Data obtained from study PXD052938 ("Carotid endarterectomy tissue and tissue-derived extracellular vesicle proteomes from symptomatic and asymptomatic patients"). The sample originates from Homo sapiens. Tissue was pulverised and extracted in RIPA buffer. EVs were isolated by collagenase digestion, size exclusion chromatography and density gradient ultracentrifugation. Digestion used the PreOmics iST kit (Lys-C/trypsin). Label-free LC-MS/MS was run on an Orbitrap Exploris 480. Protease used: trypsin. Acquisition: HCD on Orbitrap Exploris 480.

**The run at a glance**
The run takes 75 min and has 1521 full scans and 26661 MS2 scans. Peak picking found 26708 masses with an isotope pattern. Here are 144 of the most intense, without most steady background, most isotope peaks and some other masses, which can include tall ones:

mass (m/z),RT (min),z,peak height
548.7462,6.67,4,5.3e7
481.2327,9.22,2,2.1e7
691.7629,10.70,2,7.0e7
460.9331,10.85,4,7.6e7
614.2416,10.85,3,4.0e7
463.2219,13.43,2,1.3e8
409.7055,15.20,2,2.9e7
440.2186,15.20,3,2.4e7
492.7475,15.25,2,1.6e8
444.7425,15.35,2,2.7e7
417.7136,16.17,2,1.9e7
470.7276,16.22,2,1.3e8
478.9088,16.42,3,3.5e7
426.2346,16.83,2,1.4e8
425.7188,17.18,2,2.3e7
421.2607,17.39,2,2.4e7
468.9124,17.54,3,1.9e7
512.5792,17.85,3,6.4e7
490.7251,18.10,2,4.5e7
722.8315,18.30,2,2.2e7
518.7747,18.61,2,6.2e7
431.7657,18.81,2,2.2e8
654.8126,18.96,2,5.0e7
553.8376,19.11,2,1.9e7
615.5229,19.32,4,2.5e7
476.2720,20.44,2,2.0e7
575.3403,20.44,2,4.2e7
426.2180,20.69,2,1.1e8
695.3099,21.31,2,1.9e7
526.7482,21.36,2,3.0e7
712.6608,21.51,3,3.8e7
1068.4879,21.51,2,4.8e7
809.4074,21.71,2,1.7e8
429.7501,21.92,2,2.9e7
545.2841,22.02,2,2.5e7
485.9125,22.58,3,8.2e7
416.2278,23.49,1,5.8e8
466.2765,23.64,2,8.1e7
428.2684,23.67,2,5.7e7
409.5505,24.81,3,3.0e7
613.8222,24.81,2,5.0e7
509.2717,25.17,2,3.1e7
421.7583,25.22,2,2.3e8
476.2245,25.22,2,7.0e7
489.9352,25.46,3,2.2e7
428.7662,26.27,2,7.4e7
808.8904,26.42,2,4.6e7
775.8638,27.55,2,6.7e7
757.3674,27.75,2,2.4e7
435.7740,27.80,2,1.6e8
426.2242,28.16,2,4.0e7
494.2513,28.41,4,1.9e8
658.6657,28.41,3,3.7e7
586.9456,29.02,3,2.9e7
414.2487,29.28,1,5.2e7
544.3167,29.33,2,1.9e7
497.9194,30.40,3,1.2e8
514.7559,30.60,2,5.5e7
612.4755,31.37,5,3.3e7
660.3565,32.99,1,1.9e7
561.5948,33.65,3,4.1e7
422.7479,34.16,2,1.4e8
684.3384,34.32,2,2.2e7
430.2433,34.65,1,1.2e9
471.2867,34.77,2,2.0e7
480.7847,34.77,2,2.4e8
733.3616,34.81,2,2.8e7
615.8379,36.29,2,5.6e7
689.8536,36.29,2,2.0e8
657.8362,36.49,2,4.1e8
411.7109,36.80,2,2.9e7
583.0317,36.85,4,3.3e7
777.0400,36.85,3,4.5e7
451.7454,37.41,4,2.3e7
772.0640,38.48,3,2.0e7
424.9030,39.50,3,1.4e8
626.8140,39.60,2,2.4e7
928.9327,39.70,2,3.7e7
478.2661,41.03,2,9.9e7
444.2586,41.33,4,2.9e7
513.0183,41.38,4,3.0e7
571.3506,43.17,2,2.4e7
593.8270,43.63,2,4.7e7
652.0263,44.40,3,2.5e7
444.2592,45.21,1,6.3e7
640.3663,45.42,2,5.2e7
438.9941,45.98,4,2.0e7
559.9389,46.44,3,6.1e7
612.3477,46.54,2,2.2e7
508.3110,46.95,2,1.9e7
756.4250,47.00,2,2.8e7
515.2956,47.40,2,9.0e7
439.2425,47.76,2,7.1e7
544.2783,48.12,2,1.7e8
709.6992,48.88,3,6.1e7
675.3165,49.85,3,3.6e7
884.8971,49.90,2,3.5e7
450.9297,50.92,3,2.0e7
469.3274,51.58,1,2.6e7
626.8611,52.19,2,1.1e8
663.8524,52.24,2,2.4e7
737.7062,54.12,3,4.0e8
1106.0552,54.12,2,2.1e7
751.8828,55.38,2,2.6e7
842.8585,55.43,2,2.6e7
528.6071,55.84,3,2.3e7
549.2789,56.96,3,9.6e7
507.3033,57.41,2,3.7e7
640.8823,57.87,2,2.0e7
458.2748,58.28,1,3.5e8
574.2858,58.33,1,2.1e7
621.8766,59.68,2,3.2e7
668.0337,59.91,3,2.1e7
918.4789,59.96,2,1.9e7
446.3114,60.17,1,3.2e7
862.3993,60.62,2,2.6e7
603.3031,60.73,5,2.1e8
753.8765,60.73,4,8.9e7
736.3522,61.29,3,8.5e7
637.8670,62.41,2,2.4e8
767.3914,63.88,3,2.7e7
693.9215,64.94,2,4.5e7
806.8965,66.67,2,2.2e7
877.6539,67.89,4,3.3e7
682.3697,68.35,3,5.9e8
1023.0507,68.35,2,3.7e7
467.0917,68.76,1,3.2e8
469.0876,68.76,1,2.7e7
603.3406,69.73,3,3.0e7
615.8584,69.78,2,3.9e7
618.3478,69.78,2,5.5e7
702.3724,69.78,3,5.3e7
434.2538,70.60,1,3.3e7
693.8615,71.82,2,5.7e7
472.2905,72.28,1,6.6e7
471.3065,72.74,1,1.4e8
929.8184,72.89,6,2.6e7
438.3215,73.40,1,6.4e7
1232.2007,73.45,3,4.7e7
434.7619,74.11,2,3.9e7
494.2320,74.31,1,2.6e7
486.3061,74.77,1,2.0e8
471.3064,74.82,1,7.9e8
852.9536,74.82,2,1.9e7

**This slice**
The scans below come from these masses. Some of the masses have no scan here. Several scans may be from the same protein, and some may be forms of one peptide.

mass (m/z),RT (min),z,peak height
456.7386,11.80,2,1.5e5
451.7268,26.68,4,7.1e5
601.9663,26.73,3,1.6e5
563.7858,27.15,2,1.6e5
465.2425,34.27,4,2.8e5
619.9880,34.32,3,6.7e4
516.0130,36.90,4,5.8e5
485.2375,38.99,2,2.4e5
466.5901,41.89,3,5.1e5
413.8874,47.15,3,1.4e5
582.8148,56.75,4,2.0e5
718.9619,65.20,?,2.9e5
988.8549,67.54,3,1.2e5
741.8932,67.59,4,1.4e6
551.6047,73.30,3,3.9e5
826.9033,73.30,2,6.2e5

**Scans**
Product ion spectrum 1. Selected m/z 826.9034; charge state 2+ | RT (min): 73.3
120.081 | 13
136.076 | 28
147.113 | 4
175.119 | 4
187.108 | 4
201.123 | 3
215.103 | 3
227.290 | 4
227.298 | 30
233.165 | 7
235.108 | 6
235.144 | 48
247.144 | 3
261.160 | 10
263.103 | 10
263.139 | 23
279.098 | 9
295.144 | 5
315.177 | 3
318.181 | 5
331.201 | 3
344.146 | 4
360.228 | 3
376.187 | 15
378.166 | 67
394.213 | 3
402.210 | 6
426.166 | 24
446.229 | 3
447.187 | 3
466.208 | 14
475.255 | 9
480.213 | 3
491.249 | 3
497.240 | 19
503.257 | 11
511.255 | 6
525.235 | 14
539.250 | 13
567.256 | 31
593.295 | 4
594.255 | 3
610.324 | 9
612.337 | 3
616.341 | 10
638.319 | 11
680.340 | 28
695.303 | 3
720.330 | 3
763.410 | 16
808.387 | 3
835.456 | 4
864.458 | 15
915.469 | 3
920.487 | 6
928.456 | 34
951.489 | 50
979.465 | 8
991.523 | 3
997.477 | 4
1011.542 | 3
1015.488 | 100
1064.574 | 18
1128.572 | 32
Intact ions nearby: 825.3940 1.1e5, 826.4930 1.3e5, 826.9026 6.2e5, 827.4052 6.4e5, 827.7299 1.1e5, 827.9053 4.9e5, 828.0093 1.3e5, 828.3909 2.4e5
Proposed sequence: VYDFLSTFITSGM(ox)R, very high, 99%
Protein: Phospholipid transfer protein (PLTP, P55058)
Matched peaks: 1015.488 (y9); 378.166 (b3); 951.489 (y9-CH4SO); 235.144 (a2); 928.456 (y8); 1128.572 (y10); 567.256 (y5); 680.340 (y6); 136.076 (immonium Y); 426.166 (YDF internal); 263.139 (b2); 497.240 (a4); 1064.574 (y10-CH4SO); 763.410 (y7-CH4SO); 864.458 (y8-CH4SO); 376.187 (DFL internal); 525.235 (b4); 466.208 (y4); 539.250 (YDFL internal); 120.081 (immonium F); 503.257 (y5-CH4SO); 638.319 (b5); 263.103 (DF internal); 261.160 (FL internal); 616.341 (y6-CH4SO); 610.324 (a5); 279.098 (YD internal); 233.165 (FL-CO internal); 235.108 (DF-CO internal); 402.210 (y4-CH4SO); 997.477 (y9-H2O); 175.119 (y1); 315.177 (y3-CH4SO); 808.387 (b7-H2O); 201.123 (LS internal)

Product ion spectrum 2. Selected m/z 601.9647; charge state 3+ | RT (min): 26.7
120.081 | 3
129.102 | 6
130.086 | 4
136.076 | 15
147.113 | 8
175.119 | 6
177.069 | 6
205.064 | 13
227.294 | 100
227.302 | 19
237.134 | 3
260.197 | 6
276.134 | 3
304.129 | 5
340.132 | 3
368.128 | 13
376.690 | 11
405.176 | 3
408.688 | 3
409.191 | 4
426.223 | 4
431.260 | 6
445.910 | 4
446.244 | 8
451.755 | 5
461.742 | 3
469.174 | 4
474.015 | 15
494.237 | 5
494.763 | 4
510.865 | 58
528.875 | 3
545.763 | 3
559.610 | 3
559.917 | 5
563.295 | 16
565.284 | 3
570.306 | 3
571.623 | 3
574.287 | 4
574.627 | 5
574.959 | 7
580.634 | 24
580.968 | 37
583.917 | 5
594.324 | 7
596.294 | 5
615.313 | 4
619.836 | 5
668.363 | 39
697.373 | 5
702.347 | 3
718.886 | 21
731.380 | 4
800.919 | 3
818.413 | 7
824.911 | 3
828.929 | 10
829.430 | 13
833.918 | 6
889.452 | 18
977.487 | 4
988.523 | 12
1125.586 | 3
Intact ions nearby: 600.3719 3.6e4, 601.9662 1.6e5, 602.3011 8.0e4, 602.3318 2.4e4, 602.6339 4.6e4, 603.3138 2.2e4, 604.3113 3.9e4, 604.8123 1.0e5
Proposed sequence: M(ox)GYTPLHVASHYGNIK, very high, 99%
Protein: Ankyrin-1 (ANK1, P16157)
Matched peaks: 668.363 (y12++); 580.968 (p-CH4SO+++ isotope); 580.634 (p-CH4SO+++); 718.886 (y13++); 889.452 (y8); 563.295 (y10++); 136.076 (immonium Y); 368.128 (b3); 205.064 (b2); 829.430 (y15++ isotope); 988.523 (y9); 828.929 (y15++); 147.113 (y1); 818.413 (y7); 594.324 (y5); 129.102 (y1-H2O); 260.197 (y2); 177.069 (a2); 431.260 (y4); 304.129 (b3-CH4SO); 619.836 (y11++); 596.294 (p-NH3+++); 494.763 (y9++); 469.174 (b4); 130.086 (y1-NH3); 731.380 (y6); 615.313 (b6-CH4SO); 405.176 (b4-CH4SO); 1125.586 (y10); 340.132 (a3); 408.688 (b7++)

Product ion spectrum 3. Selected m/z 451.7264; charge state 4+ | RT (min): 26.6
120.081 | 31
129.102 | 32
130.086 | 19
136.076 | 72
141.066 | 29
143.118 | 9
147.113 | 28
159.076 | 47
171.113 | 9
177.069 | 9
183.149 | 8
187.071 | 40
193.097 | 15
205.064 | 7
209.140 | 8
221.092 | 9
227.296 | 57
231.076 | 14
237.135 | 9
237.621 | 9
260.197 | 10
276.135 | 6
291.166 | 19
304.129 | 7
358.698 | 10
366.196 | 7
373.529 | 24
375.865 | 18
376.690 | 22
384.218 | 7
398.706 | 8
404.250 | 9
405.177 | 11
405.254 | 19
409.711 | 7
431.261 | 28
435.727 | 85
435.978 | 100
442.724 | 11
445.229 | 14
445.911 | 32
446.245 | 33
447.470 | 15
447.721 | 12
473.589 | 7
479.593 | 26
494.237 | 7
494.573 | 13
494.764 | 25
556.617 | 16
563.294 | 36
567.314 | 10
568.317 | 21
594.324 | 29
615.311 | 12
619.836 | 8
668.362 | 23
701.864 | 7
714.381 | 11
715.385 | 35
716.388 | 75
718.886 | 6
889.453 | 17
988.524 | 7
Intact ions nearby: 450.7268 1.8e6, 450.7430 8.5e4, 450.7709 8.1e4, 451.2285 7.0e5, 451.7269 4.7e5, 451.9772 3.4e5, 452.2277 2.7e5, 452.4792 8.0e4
The same neutral mass as scan 2, at another charge and at about the same time. The peaks in common include scan 2's y5, y8, y9, y9++, y10++, y11++, y12++ and y13++.
Proposed sequence: M(ox)GYTPLHVASHYGNIK, very high, 99%
Protein: Ankyrin-1 (ANK1, P16157)
Matched peaks: 435.978 (p-CH4SO++++ isotope); 435.727 (p-CH4SO++++); 136.076 (immonium Y); 563.294 (y10++); 446.245 (y12+++ isotope); 445.911 (y12+++); 129.102 (y1-H2O); 141.066 (b2-CH4SO); 594.324 (y5); 431.261 (y4); 147.113 (y1); 479.593 (y13+++); 494.764 (y9++); 668.362 (y12++); 130.086 (y1-NH3); 375.865 (y10+++); 889.453 (y8); 447.470 (p-NH3++++); 445.229 (y8++); 447.721 (p-NH3++++ isotope); 615.311 (b6-CH4SO); 405.177 (b4-CH4SO); 260.197 (y2); 177.069 (a2); 619.836 (y11++); 988.524 (y9); 205.064 (b2); 366.196 (y6++); 409.711 (y7++); 304.129 (b3-CH4SO); 718.886 (y13++)

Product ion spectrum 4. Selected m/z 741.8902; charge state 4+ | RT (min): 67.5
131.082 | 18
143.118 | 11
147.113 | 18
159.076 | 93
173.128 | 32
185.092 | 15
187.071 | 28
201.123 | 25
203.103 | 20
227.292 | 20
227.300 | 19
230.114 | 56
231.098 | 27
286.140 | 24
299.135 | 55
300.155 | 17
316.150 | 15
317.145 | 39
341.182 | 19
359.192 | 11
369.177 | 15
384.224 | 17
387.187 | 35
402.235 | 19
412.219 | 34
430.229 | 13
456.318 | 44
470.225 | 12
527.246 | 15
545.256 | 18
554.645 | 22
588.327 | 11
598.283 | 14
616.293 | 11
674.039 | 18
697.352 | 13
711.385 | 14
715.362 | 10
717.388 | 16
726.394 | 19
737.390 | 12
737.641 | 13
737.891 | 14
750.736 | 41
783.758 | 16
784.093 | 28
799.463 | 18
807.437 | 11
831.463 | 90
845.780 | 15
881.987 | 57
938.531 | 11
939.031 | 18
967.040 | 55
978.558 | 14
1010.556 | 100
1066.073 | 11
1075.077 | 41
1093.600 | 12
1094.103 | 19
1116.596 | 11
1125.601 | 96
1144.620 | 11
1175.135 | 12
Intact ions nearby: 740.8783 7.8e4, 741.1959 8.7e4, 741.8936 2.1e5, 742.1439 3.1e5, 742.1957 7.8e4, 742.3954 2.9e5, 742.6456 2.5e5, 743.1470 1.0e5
Proposed sequence: TGASIDAVTESGLTPLHVASFM(ox)GHLPIVK, very high, 99%
Protein: Ankyrin-1 (ANK1, P16157)
Matched peaks: 1010.556 (y19++); 1125.601 (y21++); 159.076 (b2); 831.463 (y15++); 881.987 (y16++); 230.114 (b3); 299.135 (b4-H2O); 967.040 (y18++); 456.318 (y4); 1075.077 (y20++); 750.736 (y21+++); 317.145 (b4); 387.187 (ASID internal); 412.219 (b5-H2O); 173.128 (SI-CO internal); 187.071 (DA internal); 784.093 (y22+++ isotope); 231.098 (TE internal); 201.123 (SI internal); 286.140 (DAV internal); 554.645 (y15+++); 203.103 (TE-CO internal); 402.235 (a5); 726.394 (y13++); 1094.103 (y21-CH4SO++ isotope); 674.039 (y19+++); 939.031 (y17++ isotope); 131.082 (a2); 545.256 (b6); 147.113 (y1); 799.463 (y15-CH4SO++); 300.155 (IDA internal); 783.758 (y22+++); 717.388 (y13-H2O++); 845.780 (y24+++); 316.150 (SID internal); 527.246 (b6-H2O); 598.283 (b7-H2O); 737.891 (p-NH3++++ isotope); 978.558 (y19-CH4SO++); 430.229 (b5); 697.352 (b8-H2O); 737.641 (p-NH3++++); 1093.600 (y21-CH4SO++); 737.390 (p-H2O++++); 1175.135 (y22++); 1066.073 (y20-H2O++); 359.192 (SGLT internal); 938.531 (y17++); 1116.596 (y21-H2O++); 588.327 (y16+++); 1144.620 (y10); 807.437 (y23+++); 616.293 (b7); 715.362 (b8)

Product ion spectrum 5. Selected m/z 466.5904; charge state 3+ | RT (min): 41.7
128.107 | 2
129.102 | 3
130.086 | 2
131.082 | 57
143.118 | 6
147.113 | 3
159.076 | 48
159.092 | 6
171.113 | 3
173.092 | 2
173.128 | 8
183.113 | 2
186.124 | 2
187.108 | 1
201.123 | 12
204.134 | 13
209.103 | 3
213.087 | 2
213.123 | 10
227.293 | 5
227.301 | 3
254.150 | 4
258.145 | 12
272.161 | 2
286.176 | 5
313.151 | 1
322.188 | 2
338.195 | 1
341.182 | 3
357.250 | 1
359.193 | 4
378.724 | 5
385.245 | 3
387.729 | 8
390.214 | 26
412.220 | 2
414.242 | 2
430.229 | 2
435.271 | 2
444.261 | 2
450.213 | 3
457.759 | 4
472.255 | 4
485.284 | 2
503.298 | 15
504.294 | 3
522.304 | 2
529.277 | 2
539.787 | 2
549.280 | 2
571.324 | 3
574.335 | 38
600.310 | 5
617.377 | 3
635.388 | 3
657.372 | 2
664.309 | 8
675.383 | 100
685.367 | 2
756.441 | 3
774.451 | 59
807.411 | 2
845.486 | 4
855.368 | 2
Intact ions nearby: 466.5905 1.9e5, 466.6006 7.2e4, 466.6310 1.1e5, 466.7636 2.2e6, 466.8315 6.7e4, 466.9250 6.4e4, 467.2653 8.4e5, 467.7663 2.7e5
Proposed sequence: AHLLSLVDVM(ox)QR, high, 90%
Protein: von Willebrand factor (VWF, P04275)
Matched peaks: 664.309 (y5); 600.310 (y5-CH4SO); 450.213 (y3); 617.377 (b6-H2O); 504.294 (b5-H2O); 635.388 (b6); 209.103 (b2); 322.188 (b3); 522.304 (b5); 549.280 (y4); 435.271 (b4); 485.284 (y4-CH4SO)

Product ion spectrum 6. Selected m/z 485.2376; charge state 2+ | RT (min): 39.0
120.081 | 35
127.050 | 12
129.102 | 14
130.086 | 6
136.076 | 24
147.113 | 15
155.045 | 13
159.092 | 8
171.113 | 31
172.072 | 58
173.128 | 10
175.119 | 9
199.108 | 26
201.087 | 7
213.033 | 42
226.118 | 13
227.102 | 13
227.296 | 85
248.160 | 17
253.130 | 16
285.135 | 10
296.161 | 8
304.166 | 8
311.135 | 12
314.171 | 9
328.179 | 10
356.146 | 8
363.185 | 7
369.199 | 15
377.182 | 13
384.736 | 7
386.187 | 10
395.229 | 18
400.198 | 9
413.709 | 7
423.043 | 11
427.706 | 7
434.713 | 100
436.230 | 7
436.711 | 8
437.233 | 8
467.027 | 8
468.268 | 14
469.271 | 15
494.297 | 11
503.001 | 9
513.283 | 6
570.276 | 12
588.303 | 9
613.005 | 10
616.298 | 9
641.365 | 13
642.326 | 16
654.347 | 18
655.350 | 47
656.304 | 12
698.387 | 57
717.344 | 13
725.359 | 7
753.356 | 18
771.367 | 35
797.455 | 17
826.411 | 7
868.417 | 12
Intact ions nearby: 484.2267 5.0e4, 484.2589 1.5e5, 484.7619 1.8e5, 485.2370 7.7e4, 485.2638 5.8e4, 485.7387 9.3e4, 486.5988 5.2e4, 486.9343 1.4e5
Proposed sequence: TPEELFHP, very high, 99%
Protein: Solute carrier family 2, facilitated glucose transporter member 1 (SLC2A1, P11166)
Matched peaks: 434.713 (y7++); 120.081 (immonium F); 771.367 (y6); 171.113 (a2); 199.108 (b2); 753.356 (y6-H2O); 253.130 (y2); 642.326 (y5); 377.182 (y6-H2O++); 717.344 (b6); 570.276 (b5); 868.417 (y7); 386.187 (y6++); 400.198 (y3); 616.298 (PEELF internal); 356.146 (PEE internal); 427.706 (b7++); 513.283 (y4)

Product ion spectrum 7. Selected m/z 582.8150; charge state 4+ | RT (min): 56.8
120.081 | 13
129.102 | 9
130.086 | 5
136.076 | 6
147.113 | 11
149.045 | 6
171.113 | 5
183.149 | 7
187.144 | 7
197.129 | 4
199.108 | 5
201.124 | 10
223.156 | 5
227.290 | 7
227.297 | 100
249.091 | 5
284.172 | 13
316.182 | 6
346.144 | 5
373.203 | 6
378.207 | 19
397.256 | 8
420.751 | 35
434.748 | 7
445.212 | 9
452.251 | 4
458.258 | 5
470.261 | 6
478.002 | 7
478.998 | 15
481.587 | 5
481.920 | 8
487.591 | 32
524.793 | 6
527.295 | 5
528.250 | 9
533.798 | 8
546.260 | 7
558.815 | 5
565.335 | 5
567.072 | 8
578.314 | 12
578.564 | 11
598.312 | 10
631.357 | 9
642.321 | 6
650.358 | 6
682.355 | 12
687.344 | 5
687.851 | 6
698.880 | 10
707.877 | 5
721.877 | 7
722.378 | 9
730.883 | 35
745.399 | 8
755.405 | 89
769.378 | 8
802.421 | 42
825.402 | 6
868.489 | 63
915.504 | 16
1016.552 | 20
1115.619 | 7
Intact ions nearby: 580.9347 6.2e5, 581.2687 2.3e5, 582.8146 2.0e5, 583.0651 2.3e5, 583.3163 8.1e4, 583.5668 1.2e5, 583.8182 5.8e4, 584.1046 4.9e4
Proposed sequence: LQRIEDLPTM(ox)VTLGNSFLHK, very high, 99%
Protein: von Willebrand factor (VWF, P04275)
Matched peaks: 755.405 (b6); 868.489 (b7); 802.421 (y7); 730.883 (y13++); 487.591 (y13+++); 1016.552 (y9); 378.207 (b6++); 915.504 (y8); 120.081 (immonium F); 284.172 (y2); 682.355 (y12++); 578.314 (p-H2O++++); 147.113 (y1); 578.564 (p-NH3++++); 201.124 (VT internal); 698.880 (y13-CH4SO++); 598.312 (b10-H2O++); 722.378 (y13-H2O++ isotope); 129.102 (y1-H2O); 445.212 (PTM(ox)V internal); 631.357 (y5); 397.256 (y3); 745.399 (y6); 533.798 (b9++); 1115.619 (y10); 546.260 (PTM(ox)VT internal); 721.877 (y13-H2O++); 434.748 (b7++); 524.793 (b9-H2O++); 650.358 (y12-CH4SO++); 373.203 (y6++); 316.182 (y5++); 346.144 (PTM(ox) internal); 249.091 (TM(ox) internal); 199.108 (PT internal); 171.113 (LG internal); 527.295 (y4-NH3); 130.086 (y1-NH3); 458.258 (y8++)

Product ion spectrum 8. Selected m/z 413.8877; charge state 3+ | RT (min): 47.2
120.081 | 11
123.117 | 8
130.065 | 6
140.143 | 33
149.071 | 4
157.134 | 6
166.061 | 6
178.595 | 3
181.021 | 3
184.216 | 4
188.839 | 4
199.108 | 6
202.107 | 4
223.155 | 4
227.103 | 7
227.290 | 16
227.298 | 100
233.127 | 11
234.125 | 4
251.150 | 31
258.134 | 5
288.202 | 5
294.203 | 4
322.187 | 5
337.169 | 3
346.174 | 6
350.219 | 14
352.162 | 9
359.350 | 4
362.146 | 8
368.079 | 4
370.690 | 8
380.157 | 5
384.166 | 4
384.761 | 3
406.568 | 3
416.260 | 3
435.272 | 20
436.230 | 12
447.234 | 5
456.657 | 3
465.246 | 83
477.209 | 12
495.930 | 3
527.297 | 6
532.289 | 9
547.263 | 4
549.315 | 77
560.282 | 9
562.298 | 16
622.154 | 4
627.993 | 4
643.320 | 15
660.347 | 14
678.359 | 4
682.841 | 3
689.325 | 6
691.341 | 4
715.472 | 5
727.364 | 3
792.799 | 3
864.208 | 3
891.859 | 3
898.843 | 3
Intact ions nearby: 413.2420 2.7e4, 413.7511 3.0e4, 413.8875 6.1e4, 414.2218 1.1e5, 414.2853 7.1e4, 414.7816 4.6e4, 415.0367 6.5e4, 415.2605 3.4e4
Proposed sequence: LHVDPENFRL, very high, 99%
Protein: Hemoglobin subunit beta (HBB, P68871) (or a close relative)
Matched peaks: 465.246 (b4); 549.315 (y4); 251.150 (b2); 435.272 (y3); 562.298 (b5); 350.219 (b3); 660.347 (y5-H2O); 120.081 (immonium F); 233.127 (b4++); 532.289 (y4-NH3); 352.162 (HVD internal); 227.103 (PE internal); 346.174 (b6++); 199.108 (PE-CO internal); 288.202 (y2); 447.234 (b4-H2O); 678.359 (y5); 547.263 (ENFR internal); 691.341 (b6); 223.155 (a2); 337.169 (b6-H2O++)

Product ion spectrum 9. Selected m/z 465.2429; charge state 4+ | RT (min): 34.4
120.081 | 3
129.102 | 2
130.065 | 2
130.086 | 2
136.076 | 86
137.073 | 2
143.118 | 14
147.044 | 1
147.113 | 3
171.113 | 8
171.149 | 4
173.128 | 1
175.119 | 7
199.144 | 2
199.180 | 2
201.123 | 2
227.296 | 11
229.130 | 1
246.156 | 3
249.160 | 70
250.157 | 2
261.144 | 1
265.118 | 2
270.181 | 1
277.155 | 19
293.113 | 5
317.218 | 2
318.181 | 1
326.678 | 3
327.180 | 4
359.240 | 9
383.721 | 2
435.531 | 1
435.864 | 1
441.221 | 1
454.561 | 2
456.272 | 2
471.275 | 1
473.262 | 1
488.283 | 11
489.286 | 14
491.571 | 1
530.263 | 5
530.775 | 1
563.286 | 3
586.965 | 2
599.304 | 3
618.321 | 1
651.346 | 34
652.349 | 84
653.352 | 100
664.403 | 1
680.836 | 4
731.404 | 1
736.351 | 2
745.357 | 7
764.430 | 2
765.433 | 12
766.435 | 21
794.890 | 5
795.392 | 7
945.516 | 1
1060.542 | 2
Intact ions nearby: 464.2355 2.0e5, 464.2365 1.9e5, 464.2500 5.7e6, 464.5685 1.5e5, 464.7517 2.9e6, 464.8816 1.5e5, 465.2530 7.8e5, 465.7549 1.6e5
Proposed sequence: VAVVEYHDGSHAYIGLK, very high, 99%
Protein: von Willebrand factor (VWF, P04275)
Matched peaks: 136.076 (immonium Y); 143.118 (a2); 171.113 (b2); 795.392 (y14++ isotope); 745.357 (y13++); 794.890 (y14++); 530.263 (y14+++); 680.836 (y12++); 599.304 (y11++); 563.286 (y15+++); 147.113 (y1); 736.351 (y13-H2O++); 129.102 (y1-H2O); 317.218 (y3); 1060.542 (y10); 586.965 (y16+++); 130.086 (y1-NH3); 664.403 (y6); 473.262 (y9++); 270.181 (b3); 945.516 (y9); 530.775 (y10++)

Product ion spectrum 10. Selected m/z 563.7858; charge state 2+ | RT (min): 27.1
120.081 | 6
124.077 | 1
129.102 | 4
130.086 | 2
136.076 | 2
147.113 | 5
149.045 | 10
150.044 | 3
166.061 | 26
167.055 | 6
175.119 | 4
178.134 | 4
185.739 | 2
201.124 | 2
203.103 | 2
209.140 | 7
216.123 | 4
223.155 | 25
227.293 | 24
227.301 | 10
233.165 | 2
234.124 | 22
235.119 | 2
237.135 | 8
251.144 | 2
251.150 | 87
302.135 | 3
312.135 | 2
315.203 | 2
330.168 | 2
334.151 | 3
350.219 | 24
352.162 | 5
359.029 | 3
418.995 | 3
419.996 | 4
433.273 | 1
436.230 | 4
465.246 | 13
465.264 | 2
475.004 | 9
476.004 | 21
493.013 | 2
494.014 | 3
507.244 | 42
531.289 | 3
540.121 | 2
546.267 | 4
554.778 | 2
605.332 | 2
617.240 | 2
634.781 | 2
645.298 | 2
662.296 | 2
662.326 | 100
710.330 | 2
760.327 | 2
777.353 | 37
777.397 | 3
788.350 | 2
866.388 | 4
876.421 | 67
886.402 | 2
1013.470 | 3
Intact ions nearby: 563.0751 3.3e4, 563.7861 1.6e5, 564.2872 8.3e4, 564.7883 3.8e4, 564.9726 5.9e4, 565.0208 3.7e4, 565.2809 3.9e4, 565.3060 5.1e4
Relative to scan 8, the neutral mass is about 113.08 Da lighter. Recurring here: that scan's b2, b3 and b4. Moved by the same mass: scan 8's y2 to 175.119 (y1 here), y4 to 436.230 (y3 here).
Proposed sequence: LHVDPENFR, very high, 99%
Protein: Hemoglobin subunit beta (HBB, P68871) (or a close relative)
Matched peaks: 662.326 (y5); 251.150 (b2); 876.421 (y7); 507.244 (y8++); 777.353 (y6); 223.155 (a2); 350.219 (b3); 465.246 (b4); 237.135 (HV internal); 209.140 (HV-CO internal); 120.081 (immonium F); 352.162 (HVD internal); 175.119 (y1); 436.230 (y3); 554.778 (p-H2O++); 760.327 (y6-NH3); 788.350 (b7-NH3); 645.298 (y5-NH3)

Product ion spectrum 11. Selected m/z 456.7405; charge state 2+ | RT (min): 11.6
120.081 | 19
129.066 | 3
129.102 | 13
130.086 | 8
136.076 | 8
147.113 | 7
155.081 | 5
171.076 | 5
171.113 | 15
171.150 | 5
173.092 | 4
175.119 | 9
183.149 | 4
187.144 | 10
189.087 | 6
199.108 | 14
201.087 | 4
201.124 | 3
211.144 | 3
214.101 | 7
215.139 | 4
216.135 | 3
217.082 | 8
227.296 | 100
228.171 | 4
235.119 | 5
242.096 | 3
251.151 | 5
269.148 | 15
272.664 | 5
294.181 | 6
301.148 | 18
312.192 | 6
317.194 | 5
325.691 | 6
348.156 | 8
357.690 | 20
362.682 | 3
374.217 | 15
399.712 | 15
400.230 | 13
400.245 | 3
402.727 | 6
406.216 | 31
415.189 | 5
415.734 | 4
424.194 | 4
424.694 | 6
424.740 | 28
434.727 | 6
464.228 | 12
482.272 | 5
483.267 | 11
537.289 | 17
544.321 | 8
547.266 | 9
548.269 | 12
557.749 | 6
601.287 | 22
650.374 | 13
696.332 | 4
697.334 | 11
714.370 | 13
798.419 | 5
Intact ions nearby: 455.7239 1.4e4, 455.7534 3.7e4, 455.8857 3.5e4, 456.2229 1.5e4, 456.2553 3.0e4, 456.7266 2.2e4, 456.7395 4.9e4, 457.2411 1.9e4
Proposed sequence: TPLHM(ox)AAR, very high, 99%
Protein: Ankyrin-1 (ANK1, P16157)
Matched peaks: 406.216 (y7++); 424.740 (p-CH4SO++); 601.287 (y5); 357.690 (y6++); 301.148 (y5++); 537.289 (y5-CH4SO); 374.217 (y7-CH4SO++); 269.148 (y5-CH4SO++); 171.113 (a2); 199.108 (b2); 400.230 (y4-CH4SO); 714.370 (y6); 650.374 (y6-CH4SO); 464.228 (y4); 175.119 (y1); 294.181 (b3-H2O); 312.192 (b3); 325.691 (y6-CH4SO++); 317.194 (y3)

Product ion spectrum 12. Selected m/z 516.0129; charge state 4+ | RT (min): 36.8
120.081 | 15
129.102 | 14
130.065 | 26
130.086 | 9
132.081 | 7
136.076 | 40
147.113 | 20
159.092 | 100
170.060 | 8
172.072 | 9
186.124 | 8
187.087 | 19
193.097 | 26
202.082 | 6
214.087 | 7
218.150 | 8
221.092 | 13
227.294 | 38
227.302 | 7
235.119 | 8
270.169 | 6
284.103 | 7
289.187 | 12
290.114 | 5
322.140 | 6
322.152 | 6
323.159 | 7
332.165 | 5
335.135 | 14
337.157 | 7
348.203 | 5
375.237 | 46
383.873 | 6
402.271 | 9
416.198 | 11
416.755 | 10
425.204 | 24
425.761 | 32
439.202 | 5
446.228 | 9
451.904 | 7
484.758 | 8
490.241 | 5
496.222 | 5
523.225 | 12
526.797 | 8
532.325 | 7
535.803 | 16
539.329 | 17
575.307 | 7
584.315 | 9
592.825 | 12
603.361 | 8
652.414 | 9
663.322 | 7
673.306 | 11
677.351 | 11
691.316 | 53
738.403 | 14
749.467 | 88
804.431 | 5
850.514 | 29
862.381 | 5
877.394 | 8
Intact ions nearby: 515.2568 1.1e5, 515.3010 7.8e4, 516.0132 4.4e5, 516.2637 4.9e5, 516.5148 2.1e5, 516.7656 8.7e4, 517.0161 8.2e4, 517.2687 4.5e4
Proposed sequence: GGSPHSPAWNGYTPLHIAAK, very high, 99%
Protein: Ankyrin-1 (ANK1, P16157)
Matched peaks: 159.092 (immonium W); 749.467 (y7); 691.316 (b8); 375.237 (y7++); 136.076 (immonium Y); 425.761 (y8++); 850.514 (y8); 193.097 (GY-CO internal); 147.113 (y1); 539.329 (y5); 535.803 (y10++); 129.102 (y1-H2O); 335.135 (NGY internal); 221.092 (GY internal); 592.825 (y11++); 523.225 (b6); 289.187 (y3); 673.306 (b8-H2O); 677.351 (y12-NH3++); 416.755 (y8-H2O++); 402.271 (y4); 652.414 (y6); 584.315 (y11-NH3++); 130.086 (y1-NH3); 172.072 (NG internal); 526.797 (y10-H2O++); 877.394 (b9); 235.119 (PH internal); 218.150 (y2); 603.361 (PLHIAA internal); 337.157 (b8-H2O++); 663.322 (a8); 532.325 (PLHIA internal); 270.169 (y5++); 322.140 (GYT internal); 322.152 (SPH internal); 202.082 (b3); 439.202 (b9++); 348.203 (PLH internal); 496.222 (b10++); 490.241 (PHSPA internal)

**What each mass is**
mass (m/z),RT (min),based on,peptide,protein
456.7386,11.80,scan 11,TPLHM(ox)AAR,ANK1
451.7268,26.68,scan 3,M(ox)GYTPLHVASHYGNIK,ANK1
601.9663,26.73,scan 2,M(ox)GYTPLHVASHYGNIK,ANK1
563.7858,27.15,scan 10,LHVDPENFR,HBB (or a close relative)
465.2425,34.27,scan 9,VAVVEYHDGSHAYIGLK,VWF
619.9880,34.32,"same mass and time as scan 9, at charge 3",VAVVEYHDGSHAYIGLK,VWF
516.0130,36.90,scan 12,GGSPHSPAWNGYTPLHIAAK,ANK1
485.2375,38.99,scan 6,TPEELFHP,SLC2A1
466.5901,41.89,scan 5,AHLLSLVDVM(ox)QR,VWF
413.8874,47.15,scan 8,LHVDPENFRL,HBB (or a close relative)
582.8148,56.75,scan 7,LQRIEDLPTM(ox)VTLGNSFLHK,VWF
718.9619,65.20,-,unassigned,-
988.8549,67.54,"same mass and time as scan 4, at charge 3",TGASIDAVTESGLTPLHVASFM(ox)GHLPIVK,ANK1
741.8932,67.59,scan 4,TGASIDAVTESGLTPLHVASFM(ox)GHLPIVK,ANK1
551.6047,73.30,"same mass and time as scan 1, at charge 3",VYDFLSTFITSGM(ox)R,PLTP
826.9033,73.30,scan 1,VYDFLSTFITSGM(ox)R,PLTP

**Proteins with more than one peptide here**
- Scans 2, 3, 4, 11 and 12: 4 peptides of Ankyrin-1 (ANK1, P16157). These scans cover residues 393-421, 439-446, 592-611 and 700-715 of its 1881 residues.
- Scans 5, 7 and 9: 3 peptides of von Willebrand factor (VWF, P04275). These scans cover residues 1316-1332, 1752-1763 and 1851-1870 of its 2813 residues.
- Scans 8 and 10: 2 peptides of Hemoglobin subunit beta (HBB, P68871). These scans cover residues 97-106 of its 147 residues. Each could also come from a close relative.